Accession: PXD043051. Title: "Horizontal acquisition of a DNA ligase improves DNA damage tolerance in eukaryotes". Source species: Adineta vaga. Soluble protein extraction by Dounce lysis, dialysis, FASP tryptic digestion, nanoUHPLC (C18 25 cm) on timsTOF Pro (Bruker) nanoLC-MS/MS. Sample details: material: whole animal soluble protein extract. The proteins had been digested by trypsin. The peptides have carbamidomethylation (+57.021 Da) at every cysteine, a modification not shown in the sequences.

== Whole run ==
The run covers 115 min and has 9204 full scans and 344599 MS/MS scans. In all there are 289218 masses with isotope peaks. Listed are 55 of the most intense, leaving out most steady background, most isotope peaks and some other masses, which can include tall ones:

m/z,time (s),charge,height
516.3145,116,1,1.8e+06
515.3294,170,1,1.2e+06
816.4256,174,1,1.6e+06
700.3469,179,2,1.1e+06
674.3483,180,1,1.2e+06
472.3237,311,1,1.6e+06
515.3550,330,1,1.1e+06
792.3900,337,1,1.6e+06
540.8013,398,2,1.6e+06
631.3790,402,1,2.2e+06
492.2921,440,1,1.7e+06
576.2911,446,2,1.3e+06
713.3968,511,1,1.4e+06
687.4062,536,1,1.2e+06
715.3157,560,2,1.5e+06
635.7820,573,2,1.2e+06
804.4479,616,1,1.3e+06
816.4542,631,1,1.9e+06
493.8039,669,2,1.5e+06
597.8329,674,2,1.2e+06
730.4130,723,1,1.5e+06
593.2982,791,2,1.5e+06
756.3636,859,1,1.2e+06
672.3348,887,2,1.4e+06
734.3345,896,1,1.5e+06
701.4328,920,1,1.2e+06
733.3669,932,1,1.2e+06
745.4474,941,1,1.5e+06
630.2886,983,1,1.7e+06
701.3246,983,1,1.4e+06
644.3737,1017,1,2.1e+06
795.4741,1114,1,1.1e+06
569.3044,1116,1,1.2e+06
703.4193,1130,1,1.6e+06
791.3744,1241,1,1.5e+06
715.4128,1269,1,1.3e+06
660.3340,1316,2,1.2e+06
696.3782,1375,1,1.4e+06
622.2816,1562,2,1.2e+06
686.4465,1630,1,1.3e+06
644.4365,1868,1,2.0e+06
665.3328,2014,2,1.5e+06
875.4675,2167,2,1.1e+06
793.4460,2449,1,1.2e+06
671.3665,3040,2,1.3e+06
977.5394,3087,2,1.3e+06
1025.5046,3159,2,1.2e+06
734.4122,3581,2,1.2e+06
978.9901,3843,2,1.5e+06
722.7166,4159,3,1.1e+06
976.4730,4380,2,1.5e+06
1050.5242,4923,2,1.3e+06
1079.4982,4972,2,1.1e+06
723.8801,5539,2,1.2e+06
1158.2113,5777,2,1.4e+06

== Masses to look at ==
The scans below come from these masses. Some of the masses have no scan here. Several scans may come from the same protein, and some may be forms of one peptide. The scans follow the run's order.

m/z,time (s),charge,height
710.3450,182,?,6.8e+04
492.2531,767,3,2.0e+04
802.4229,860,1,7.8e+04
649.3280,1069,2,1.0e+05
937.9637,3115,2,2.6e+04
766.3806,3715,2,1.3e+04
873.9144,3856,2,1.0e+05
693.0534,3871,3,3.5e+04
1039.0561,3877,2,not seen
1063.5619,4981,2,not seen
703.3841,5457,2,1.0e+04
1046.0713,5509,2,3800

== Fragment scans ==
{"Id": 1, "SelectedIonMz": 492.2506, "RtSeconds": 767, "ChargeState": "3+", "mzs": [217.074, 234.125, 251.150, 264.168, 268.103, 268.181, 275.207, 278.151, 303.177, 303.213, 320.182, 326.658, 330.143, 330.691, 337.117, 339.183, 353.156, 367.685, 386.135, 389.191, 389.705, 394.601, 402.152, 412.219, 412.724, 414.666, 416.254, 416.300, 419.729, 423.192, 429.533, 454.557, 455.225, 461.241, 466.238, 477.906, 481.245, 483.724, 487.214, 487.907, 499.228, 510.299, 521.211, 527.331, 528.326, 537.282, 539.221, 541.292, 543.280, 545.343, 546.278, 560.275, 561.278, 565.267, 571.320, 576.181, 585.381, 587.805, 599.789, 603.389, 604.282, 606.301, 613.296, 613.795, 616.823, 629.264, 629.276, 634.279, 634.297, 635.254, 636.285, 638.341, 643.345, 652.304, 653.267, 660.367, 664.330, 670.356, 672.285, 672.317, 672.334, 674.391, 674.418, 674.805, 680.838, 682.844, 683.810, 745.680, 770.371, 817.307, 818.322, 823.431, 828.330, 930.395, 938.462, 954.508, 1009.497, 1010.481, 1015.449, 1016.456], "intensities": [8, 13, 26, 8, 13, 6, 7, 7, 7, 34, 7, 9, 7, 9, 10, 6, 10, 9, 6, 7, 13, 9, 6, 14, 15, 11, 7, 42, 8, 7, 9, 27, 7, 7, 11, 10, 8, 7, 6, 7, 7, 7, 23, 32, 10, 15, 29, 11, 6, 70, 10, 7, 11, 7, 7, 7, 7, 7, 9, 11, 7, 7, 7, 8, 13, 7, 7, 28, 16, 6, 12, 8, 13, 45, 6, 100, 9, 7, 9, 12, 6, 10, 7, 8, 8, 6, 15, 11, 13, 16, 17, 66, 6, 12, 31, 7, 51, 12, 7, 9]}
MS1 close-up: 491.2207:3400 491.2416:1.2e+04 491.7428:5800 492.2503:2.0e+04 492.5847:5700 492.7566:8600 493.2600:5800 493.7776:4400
Matched peaks:
- b2, 251.150
- y4-H2O(2+), 264.168
- y2, 303.213
- b6(2+), 326.658
- y5(2+), 330.691
- int(HSQ), 353.156
- y6(2+), 412.219
- y6(2+) isotope, 412.724
- y3, 416.300
- b4, 466.238
- b9-H2O(2+), 521.211
- y4-H2O, 527.331
- b5, 537.282
- y4, 545.343
- y9-H2O(2+), 560.275
- y10-NH3(2+), 604.282
- b6-H2O, 634.297
- y5-NH3, 643.345
- b6, 652.304
- y5, 660.367
- y11-H2O(2+), 672.317
- y6, 823.431
- b8, 930.395
- y7, 938.462
- y8, 1009.497
Rank 1: LHSQADYDEIKR, firm

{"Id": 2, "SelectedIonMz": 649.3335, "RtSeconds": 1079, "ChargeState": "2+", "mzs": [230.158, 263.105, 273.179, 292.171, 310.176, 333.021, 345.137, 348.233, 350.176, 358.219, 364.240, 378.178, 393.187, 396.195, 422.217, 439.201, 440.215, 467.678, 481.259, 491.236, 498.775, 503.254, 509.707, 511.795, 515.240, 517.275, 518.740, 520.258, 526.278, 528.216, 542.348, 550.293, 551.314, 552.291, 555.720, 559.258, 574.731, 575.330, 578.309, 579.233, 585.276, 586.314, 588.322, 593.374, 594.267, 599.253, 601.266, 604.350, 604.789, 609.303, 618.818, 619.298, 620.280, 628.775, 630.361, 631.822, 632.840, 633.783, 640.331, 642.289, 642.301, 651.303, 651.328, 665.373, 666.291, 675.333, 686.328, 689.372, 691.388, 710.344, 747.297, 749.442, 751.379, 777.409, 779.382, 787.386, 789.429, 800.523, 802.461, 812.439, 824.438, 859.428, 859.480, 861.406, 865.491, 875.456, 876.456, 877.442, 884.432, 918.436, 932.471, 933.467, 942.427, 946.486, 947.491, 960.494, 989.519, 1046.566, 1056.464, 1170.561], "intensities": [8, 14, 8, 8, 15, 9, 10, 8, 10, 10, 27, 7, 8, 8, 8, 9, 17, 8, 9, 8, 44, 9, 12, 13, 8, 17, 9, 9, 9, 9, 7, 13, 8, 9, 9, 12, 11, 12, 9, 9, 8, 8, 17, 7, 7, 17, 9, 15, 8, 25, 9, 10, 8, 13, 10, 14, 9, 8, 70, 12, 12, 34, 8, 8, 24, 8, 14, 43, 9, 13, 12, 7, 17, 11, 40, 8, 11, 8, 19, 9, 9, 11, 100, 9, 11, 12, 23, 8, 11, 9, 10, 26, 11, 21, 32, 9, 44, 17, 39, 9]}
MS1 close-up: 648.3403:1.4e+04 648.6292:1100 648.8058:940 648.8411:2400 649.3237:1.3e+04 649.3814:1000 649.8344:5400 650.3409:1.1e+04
Matched peaks:
- b4, 439.201
- y8(2+), 498.775
- y4, 588.322
- b6, 609.303
- precursor-H2O(2+), 640.331
- y5, 689.372
- b7, 710.344
- y6, 802.461
- y7, 859.480
- b9, 960.494
Rank 1: ETAHGLTLHYR, firm

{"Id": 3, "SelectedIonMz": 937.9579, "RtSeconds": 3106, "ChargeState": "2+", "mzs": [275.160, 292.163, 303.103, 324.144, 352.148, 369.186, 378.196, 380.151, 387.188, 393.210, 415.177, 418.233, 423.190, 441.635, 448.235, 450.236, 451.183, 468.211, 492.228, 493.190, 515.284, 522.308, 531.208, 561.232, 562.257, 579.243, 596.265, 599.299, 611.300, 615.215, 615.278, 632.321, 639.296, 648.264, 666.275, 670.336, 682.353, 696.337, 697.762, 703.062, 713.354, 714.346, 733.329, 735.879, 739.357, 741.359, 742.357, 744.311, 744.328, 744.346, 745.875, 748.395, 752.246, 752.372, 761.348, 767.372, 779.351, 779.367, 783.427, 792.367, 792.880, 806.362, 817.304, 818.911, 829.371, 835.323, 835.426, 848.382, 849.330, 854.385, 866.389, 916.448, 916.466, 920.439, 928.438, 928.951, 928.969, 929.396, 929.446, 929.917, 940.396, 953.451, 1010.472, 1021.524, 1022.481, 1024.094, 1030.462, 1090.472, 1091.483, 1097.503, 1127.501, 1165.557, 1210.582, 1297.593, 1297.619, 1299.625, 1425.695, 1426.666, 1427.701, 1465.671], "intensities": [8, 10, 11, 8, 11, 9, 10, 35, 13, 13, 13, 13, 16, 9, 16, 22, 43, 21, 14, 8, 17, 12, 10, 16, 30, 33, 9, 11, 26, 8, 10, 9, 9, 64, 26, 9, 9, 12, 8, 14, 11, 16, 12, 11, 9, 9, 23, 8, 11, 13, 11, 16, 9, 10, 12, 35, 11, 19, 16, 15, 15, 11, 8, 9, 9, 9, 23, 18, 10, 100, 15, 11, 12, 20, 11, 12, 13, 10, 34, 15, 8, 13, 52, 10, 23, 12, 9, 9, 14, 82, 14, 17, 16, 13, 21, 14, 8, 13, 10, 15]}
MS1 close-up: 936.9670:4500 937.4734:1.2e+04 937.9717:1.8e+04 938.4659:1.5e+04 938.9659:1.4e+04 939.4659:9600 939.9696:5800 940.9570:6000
Matched peaks:
- b2, 292.163
- b3, 393.210
- b4, 450.236
- y4, 522.308
- y12(2+), 713.354
- y13-NH3(2+), 733.329
- y6, 748.395
- b7, 767.372
- y14(2+), 792.367
- b14-H2O(2+), 806.362
- y7, 835.426
- b8, 854.385
- precursor-H2O(2+), 928.951
- precursor-NH3(2+), 929.446
- y8, 1021.524
- b9-H2O, 1022.481
- b10, 1127.501
- y10, 1165.557
- y12, 1425.695
- y13-NH3, 1465.671
Rank 1: KYTGPYGSWSPEYLAR, firm

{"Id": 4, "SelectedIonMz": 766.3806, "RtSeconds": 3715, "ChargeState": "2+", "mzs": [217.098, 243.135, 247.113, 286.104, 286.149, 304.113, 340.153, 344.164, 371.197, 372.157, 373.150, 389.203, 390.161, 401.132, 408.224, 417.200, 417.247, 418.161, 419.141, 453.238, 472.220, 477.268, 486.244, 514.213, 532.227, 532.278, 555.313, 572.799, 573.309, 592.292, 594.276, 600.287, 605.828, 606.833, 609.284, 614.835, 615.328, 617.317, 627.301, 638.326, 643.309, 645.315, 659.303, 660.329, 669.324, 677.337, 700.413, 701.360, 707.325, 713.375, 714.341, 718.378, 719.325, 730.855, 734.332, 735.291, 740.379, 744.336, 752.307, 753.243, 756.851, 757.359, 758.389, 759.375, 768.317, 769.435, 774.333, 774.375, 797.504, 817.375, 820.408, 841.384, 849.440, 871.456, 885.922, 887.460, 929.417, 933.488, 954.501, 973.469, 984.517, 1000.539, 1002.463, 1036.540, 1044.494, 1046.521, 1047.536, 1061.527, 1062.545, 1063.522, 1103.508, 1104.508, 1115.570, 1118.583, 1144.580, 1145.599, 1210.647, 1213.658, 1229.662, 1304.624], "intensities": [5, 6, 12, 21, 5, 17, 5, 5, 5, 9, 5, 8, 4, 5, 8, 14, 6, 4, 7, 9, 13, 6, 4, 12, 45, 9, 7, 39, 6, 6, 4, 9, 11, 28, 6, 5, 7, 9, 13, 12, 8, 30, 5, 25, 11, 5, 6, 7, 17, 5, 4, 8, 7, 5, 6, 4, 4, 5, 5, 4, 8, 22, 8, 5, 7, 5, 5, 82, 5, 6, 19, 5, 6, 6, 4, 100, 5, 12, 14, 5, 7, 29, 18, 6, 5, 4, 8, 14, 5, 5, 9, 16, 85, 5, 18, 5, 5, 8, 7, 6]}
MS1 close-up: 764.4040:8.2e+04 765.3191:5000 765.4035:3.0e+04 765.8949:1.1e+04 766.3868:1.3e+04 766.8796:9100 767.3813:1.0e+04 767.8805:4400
Matched peaks:
- int(EI), 243.135
- b3-H2O, 286.104
- y2-H2O, 286.149
- b3, 304.113
- a4, 389.203
- b4, 417.200
- y3, 417.247
- b5-H2O, 514.213
- b5, 532.227
- y4, 532.278
- y10-H2O(2+), 605.828
- y10(2+), 614.835
- a6, 617.317
- b6-H2O, 627.301
- y5-NH3, 643.309
- b6, 645.315
- y5, 660.329
- y12-NH3(2+), 714.341
- b7-H2O, 740.379
- y6-NH3, 757.359
- b7, 758.389
- y6, 774.375
- y7, 887.460
- y8, 1000.539
- y9, 1115.570
- y10-H2O, 1210.647
Rank 1: SSEIDILNQDLER, firm

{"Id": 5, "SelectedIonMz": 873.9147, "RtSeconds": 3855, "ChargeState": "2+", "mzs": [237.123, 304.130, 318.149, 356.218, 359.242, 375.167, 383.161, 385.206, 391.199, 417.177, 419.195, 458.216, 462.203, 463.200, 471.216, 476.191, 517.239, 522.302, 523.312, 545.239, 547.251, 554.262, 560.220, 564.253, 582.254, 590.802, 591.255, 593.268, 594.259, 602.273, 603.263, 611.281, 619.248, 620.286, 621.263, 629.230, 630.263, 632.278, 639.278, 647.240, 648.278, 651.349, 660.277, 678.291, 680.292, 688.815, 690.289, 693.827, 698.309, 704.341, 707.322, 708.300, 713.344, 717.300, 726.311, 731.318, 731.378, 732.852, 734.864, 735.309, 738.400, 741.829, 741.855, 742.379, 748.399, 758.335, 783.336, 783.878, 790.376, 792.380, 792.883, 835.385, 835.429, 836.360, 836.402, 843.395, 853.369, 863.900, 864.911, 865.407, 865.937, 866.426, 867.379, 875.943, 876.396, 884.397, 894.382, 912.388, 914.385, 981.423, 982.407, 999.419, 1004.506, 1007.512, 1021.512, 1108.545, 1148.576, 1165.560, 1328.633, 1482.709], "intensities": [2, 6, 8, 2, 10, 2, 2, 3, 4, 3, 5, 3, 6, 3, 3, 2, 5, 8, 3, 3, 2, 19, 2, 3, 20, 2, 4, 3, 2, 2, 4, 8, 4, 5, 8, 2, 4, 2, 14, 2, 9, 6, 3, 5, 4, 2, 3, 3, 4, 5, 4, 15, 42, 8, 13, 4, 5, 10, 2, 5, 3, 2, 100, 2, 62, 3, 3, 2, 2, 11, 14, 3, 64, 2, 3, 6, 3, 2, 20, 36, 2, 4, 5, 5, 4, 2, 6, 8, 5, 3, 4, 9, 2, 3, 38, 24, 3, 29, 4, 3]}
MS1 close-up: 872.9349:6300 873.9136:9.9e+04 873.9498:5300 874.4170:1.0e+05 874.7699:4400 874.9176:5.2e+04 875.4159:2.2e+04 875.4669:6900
Against scan 3, this peptide measures about 128.09 Da lighter. The peaks in common include that scan's y4, y6, y7, y8, y10, y12(2+) and y14(2+). Moved by the same mass: that scan's b7 to 639.278 (b6 here), b8 to 726.311 (b7 here), b10 to 999.419 (b9 here).
Matched peaks:
- a2, 237.123
- b3-H2O, 304.130
- y3, 359.242
- int(GPYG), 375.167
- a4, 391.199
- b4, 419.195
- y4, 522.302
- a5, 554.262
- b5-H2O, 564.253
- b5, 582.254
- int(PYGSW), 591.255
- a6, 611.281
- b6-H2O, 621.263
- b6, 639.278
- y5, 651.349
- int(PYGSWS), 678.291
- y12-H2O(2+), 704.341
- b7-H2O, 708.300
- y12(2+), 713.344
- b7, 726.311
- y6-NH3, 731.378
- y13-H2O(2+), 732.852
- y13(2+), 741.855
- y6, 748.399
- y14-NH3(2+), 783.878
- y14(2+), 792.380
- y14(2+) isotope, 792.883
- y7, 835.429
- precursor-H2O(2+), 864.911
- precursor-NH3(2+), 865.407
- a8, 884.397
- b8-H2O, 894.382
- b8, 912.388
- b9-H2O, 981.423
- b9, 999.419
- y8, 1021.512
- y9, 1108.545
- y10, 1165.560
- y11, 1328.633
- y13, 1482.709
Rank 1: YTGPYGSWSPEYLAR, firm

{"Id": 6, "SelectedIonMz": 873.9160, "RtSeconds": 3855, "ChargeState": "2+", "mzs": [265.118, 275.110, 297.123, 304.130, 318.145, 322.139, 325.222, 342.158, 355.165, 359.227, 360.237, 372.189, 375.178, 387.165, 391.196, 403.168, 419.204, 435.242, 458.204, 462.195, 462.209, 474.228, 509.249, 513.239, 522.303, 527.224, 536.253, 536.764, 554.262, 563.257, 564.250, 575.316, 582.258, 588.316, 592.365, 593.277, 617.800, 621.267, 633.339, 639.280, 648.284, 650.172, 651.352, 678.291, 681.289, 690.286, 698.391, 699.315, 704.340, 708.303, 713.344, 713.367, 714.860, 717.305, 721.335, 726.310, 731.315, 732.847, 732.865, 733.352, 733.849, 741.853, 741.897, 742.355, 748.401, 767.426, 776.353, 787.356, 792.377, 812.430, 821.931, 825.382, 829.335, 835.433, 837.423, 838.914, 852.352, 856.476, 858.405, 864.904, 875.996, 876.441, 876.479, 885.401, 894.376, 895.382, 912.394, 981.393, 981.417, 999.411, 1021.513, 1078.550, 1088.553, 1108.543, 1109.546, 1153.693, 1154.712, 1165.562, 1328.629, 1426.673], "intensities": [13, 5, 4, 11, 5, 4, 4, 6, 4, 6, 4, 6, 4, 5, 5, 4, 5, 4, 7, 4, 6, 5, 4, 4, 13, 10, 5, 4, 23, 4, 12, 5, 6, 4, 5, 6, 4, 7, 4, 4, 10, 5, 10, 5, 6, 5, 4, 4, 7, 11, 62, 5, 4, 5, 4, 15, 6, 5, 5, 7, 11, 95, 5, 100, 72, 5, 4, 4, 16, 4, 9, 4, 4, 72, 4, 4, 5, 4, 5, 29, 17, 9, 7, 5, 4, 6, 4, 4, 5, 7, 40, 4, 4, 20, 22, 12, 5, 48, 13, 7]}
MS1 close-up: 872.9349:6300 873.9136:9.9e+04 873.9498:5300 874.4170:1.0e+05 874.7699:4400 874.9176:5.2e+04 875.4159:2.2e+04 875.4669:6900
The same precursor as scan 5 and at about the same time. The peaks in common include that scan's y7, y8, y9, y10, y11, y12(2+), y13(2+) and y14(2+).
Matched peaks:
- b2, 265.118
- b3-H2O, 304.130
- int(GPY), 318.145
- b3, 322.139
- int(SWSP), 458.204
- y4, 522.303
- a5, 554.262
- b5-H2O, 564.250
- b5, 582.258
- b6-H2O, 621.267
- y5-H2O, 633.339
- b6, 639.280
- y5, 651.352
- int(PYGSWS), 678.291
- y12-H2O(2+), 704.340
- b7-H2O, 708.303
- y12(2+), 713.344
- b7, 726.310
- y13-H2O(2+), 732.847
- y13-NH3(2+), 733.352
- y13-NH3(2+) isotope, 733.849
- y13(2+), 741.853
- y13(2+) isotope, 742.355
- y6, 748.401
- y14(2+), 792.377
- y7, 835.433
- precursor-H2O(2+), 864.904
- b8-H2O, 894.376
- b8, 912.394
- b9-H2O, 981.417
- b9, 999.411
- y8, 1021.513
- y9, 1108.543
- y9 isotope, 1109.546
- y10, 1165.562
- y11, 1328.629
Rank 1: YTGPYGSWSPEYLAR, firm

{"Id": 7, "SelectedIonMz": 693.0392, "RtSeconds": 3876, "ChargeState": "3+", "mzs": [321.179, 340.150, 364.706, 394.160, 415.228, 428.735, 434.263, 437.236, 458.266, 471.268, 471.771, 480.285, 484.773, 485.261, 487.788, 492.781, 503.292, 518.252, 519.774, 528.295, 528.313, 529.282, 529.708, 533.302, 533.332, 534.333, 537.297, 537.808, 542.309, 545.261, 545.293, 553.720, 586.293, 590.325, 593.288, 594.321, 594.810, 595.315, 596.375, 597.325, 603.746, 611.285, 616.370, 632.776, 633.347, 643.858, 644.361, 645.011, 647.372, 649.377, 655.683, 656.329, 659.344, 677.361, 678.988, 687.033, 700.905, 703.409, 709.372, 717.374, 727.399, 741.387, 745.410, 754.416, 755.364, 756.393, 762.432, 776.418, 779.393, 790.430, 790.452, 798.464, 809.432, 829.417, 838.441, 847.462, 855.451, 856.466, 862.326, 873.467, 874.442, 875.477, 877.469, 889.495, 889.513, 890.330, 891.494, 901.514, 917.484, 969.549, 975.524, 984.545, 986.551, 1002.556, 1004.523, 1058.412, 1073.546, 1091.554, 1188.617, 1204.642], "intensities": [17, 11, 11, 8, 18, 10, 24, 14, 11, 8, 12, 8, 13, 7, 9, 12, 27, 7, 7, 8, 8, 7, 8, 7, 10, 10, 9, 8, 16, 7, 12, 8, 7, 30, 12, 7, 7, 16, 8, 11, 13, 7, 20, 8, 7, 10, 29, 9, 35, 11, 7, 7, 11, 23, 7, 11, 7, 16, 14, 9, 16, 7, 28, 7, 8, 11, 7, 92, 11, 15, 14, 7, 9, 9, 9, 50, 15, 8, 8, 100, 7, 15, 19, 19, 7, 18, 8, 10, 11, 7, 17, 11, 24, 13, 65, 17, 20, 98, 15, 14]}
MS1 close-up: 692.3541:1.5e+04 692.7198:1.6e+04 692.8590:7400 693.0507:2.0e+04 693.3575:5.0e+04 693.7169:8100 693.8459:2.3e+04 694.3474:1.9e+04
Matched peaks:
- y3, 321.179
- y4, 434.263
- b8(2+), 437.236
- b4, 458.266
- b9-H2O(2+), 484.773
- b9-NH3(2+), 485.261
- b10-H2O(2+), 528.295
- y5, 533.332
- b10(2+), 537.297
- b5, 545.293
- b11-NH3(2+), 586.293
- y11-NH3(2+), 594.321
- b11(2+), 594.810
- a6, 616.370
- b6, 644.361
- y6, 647.372
- precursor-H2O(3+), 687.033
- y13(2+), 717.374
- b7-H2O, 727.399
- b7, 745.410
- y7, 776.418
- b8-H2O, 855.451
- b8, 873.467
- y8, 889.495
- b9, 986.551
- y9, 1004.523
- y10-H2O, 1073.546
- y10, 1091.554
- b11, 1188.617
- y11, 1204.642
Rank 1: VKETSVTQISDLENVLSSK, firm
Probably co-isolated: VVKDQLFATVQGISGTGSLR (3+), giving y5 533.302, y6 590.325, y7 677.361, y9 847.462, b8 901.514, y10 975.524, b9 1002.556

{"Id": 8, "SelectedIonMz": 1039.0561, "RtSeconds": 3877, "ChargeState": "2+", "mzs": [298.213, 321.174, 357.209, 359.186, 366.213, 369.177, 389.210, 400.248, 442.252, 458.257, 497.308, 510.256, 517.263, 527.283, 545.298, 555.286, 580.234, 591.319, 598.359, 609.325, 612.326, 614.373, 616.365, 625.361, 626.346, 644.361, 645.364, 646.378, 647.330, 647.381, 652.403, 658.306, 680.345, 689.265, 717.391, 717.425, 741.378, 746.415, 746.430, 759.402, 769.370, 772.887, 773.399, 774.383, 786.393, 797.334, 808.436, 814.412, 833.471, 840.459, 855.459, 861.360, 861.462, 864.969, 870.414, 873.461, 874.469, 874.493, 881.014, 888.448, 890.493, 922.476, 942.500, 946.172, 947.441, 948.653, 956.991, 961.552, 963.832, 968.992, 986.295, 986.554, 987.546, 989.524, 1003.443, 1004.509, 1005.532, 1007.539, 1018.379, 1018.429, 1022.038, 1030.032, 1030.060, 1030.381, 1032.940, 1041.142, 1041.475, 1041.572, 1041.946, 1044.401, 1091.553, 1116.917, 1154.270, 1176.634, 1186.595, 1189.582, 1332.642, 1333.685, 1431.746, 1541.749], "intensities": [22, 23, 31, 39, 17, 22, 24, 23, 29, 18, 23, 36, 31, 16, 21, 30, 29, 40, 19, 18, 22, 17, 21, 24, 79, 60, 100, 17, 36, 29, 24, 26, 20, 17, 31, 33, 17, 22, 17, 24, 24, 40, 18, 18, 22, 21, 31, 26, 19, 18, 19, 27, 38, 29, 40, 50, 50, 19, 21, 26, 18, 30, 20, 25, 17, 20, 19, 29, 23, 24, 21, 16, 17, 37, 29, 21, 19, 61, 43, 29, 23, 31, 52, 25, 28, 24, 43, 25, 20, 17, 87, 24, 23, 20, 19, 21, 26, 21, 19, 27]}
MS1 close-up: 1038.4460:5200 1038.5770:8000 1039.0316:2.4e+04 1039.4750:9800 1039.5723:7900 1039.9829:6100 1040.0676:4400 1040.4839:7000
The same neutral mass as scan 7, at another charge and at about the same time. The peaks in common include scan 7's b6, b8, b9, y3, y6, y9, y10 and y13(2+).
Matched peaks:
- y3, 321.174
- b3, 357.209
- b4, 458.257
- b5-H2O, 527.283
- b5, 545.298
- a6, 616.365
- b6-H2O, 626.346
- b6, 644.361
- y6, 647.381
- y13(2+), 717.391
- y7-NH3, 759.402
- b14(2+), 772.887
- b8-H2O, 855.459
- b8, 873.461
- b8 isotope, 874.469
- b17(2+), 922.476
- b18-H2O(2+), 956.991
- b9, 986.554
- y18(2+), 989.524
- y9, 1004.509
- precursor-H2O(2+), 1030.060
- y10, 1091.553
Rank 1: VKETSVTQISDLENVLSSK, firm

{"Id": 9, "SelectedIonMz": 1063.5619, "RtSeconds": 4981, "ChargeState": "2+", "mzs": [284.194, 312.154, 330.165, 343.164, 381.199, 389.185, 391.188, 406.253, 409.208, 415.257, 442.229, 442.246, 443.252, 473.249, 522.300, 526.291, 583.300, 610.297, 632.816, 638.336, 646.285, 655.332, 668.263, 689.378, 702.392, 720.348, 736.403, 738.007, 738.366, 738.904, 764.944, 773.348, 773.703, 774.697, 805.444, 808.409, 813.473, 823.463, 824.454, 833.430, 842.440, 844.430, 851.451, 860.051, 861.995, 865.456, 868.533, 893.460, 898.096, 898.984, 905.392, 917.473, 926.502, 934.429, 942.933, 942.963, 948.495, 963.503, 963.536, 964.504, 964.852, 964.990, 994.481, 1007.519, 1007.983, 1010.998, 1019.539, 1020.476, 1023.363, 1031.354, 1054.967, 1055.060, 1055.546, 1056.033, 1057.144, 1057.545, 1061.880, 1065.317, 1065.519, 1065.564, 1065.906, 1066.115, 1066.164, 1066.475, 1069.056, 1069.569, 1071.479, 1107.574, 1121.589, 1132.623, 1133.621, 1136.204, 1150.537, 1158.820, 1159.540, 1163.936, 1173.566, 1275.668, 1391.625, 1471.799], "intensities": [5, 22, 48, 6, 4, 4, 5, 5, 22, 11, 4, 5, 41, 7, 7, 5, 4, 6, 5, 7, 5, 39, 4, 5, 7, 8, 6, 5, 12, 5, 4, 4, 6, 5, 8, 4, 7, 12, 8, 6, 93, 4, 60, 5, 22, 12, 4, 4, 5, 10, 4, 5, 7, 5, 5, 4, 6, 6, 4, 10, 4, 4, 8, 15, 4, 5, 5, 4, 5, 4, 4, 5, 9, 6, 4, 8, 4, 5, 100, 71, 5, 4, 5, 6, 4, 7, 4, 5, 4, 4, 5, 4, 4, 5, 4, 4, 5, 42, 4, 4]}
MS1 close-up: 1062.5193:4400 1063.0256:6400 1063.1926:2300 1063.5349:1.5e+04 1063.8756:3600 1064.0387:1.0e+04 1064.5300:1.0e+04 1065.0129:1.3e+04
Matched peaks:
- b3-H2O, 312.154
- b3, 330.165
- int(PDPV), 409.208
- a4, 415.257
- b4, 443.252
- b5-H2O, 522.300
- y11(2+), 638.336
- b6, 655.332
- y6, 702.392
- y13(2+), 736.403
- b8-H2O, 833.430
- y15(2+), 842.440
- b8, 851.451
- y7, 865.456
- y16(2+), 898.984
- b9, 948.495
- y17(2+), 963.503
- y8, 994.481
- b10, 1019.539
- precursor-NH3(2+), 1055.060
- y9, 1107.574
- b11, 1132.623
- b11 isotope, 1133.621
- y11, 1275.668
- y13, 1471.799
Rank 1: LSELPDPVPALEYAQSLQR, firm

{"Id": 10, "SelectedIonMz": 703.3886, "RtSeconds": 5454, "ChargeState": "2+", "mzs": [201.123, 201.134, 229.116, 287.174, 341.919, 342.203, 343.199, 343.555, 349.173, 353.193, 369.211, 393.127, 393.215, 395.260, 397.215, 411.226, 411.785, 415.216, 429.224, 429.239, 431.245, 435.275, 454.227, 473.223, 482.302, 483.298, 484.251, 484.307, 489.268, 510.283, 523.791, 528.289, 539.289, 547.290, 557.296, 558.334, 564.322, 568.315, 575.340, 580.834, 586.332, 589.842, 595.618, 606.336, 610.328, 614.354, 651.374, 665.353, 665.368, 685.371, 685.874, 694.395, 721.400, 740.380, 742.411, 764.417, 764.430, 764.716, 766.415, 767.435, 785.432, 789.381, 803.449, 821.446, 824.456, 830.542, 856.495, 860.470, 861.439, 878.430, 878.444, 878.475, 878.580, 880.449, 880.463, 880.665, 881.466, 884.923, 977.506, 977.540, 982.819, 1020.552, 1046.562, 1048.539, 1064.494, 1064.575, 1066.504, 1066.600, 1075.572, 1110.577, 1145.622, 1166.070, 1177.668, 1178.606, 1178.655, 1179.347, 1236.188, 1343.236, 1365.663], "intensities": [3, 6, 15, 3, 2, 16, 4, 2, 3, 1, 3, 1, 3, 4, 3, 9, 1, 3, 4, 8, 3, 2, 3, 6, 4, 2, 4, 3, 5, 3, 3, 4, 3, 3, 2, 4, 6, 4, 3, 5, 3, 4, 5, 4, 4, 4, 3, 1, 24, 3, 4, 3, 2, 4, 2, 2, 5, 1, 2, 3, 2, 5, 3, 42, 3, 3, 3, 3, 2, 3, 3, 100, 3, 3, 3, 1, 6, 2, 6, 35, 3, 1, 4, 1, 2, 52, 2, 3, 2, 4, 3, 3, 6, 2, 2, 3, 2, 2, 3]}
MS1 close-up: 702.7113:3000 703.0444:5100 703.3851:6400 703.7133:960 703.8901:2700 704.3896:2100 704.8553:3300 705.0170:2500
Matched peaks:
- a2, 201.123
- b2, 229.116
- b3, 342.203
- y7(2+), 411.226
- b4, 429.239
- y3, 435.275
- y9(2+), 489.268
- b5-H2O, 510.283
- y10-H2O(2+), 523.791
- y4-NH3, 547.290
- y4, 564.322
- y5, 665.368
- precursor-H2O(2+), 694.395
- y6, 764.430
- y7-H2O, 803.449
- y7, 821.446
- b9-H2O, 824.456
- y8-H2O, 860.470
- y8-NH3, 861.439
- y8, 878.475
- y9, 977.540
- y10-H2O, 1046.562
- y10, 1064.575
- y11, 1177.668
Rank 1: DLLSVGGVTELFR, firm

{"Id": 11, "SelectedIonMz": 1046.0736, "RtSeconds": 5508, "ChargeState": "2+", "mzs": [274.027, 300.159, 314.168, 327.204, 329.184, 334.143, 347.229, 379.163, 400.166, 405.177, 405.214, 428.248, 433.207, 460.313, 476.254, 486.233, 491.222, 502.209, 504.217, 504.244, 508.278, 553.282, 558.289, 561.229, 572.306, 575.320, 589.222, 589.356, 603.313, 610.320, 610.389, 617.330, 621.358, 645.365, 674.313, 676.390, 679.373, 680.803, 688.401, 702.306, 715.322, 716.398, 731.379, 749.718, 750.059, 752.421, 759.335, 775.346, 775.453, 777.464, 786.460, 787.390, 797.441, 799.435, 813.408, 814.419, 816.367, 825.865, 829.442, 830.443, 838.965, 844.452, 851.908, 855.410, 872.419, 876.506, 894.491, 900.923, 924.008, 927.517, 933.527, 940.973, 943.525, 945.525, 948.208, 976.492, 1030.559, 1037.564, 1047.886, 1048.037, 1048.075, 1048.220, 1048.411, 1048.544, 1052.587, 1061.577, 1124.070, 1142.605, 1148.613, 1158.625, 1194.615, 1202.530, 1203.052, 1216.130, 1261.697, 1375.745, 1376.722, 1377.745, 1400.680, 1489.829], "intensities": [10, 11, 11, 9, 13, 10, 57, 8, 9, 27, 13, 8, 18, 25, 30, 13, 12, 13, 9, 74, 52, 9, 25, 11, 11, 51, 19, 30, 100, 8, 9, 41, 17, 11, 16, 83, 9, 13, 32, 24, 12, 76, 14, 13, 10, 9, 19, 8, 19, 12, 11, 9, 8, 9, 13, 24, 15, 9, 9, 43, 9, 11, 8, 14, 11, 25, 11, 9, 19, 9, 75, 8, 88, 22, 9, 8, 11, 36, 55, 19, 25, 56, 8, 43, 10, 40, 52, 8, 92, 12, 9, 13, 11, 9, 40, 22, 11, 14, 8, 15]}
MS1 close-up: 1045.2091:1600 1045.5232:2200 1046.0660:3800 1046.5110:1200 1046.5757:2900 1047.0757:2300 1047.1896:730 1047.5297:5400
Matched peaks:
- int(VLN), 327.204
- int(LSQ), 329.184
- y3, 347.229
- int(FGEA), 405.177
- a4, 405.214
- int(LNLS), 428.248
- b4, 433.207
- y4, 460.313
- b5-H2O, 486.233
- b5, 504.244
- a6, 575.320
- y5, 589.356
- b6, 603.313
- y6, 676.390
- y13-H2O(2+), 679.373
- a7, 688.401
- b7, 716.398
- y7, 775.453
- b8-NH3, 813.408
- b8, 830.443
- y8, 876.506
- y17(2+), 894.491
- y9, 933.527
- b9, 943.525
- b10, 1030.559
- precursor-NH3(2+), 1037.564
- y10, 1061.577
- y11, 1148.613
- b11, 1158.625
- y12, 1261.697
- y13, 1375.745
Rank 1: VFGEAVLNLSQGTVSEILSK, firm

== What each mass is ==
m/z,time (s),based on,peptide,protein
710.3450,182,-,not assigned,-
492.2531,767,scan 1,LHSQADYDEIKR,Homeobox protein cut-like (A0A813QQ21)
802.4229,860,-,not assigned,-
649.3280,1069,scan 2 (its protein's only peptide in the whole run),ETAHGLTLHYR,guanylate cyclase (A0A813P7U6) (rests on one peptide)
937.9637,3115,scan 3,KYTGPYGSWSPEYLAR,"ATP synthase-coupling factor 6, mitochondrial (A0A813TBP0)"
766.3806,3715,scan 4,SSEIDILNQDLER,a variant or close relative of Homeobox protein cut-like (A0A813QQ21)
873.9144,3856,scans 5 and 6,YTGPYGSWSPEYLAR,"ATP synthase-coupling factor 6, mitochondrial (A0A813TBP0)"
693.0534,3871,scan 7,VKETSVTQISDLENVLSSK,Homeobox protein cut-like (A0A813QQ21)
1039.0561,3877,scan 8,VKETSVTQISDLENVLSSK,Homeobox protein cut-like (A0A813QQ21)
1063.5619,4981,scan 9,LSELPDPVPALEYAQSLQR,Homeobox protein cut-like (A0A813QQ21)
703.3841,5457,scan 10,DLLSVGGVTELFR,Homeobox protein cut-like (A0A813QQ21)
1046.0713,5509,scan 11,VFGEAVLNLSQGTVSEILSK,Homeobox protein cut-like (A0A813QQ21)

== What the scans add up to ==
- Scans 1, 4, 7, 8, 9, 10 and 11: 6 peptides of Homeobox protein cut-like (EDS130_LOCUS3236, A0A813QQ21, Adineta ricciae) or of its close relatives.
- Scans 3, 5 and 6: 2 peptides of ATP synthase-coupling factor 6, mitochondrial (EDS130_LOCUS5223, A0A813TBP0, Adineta ricciae). These scans cover residues 158-173 of its 195 residues.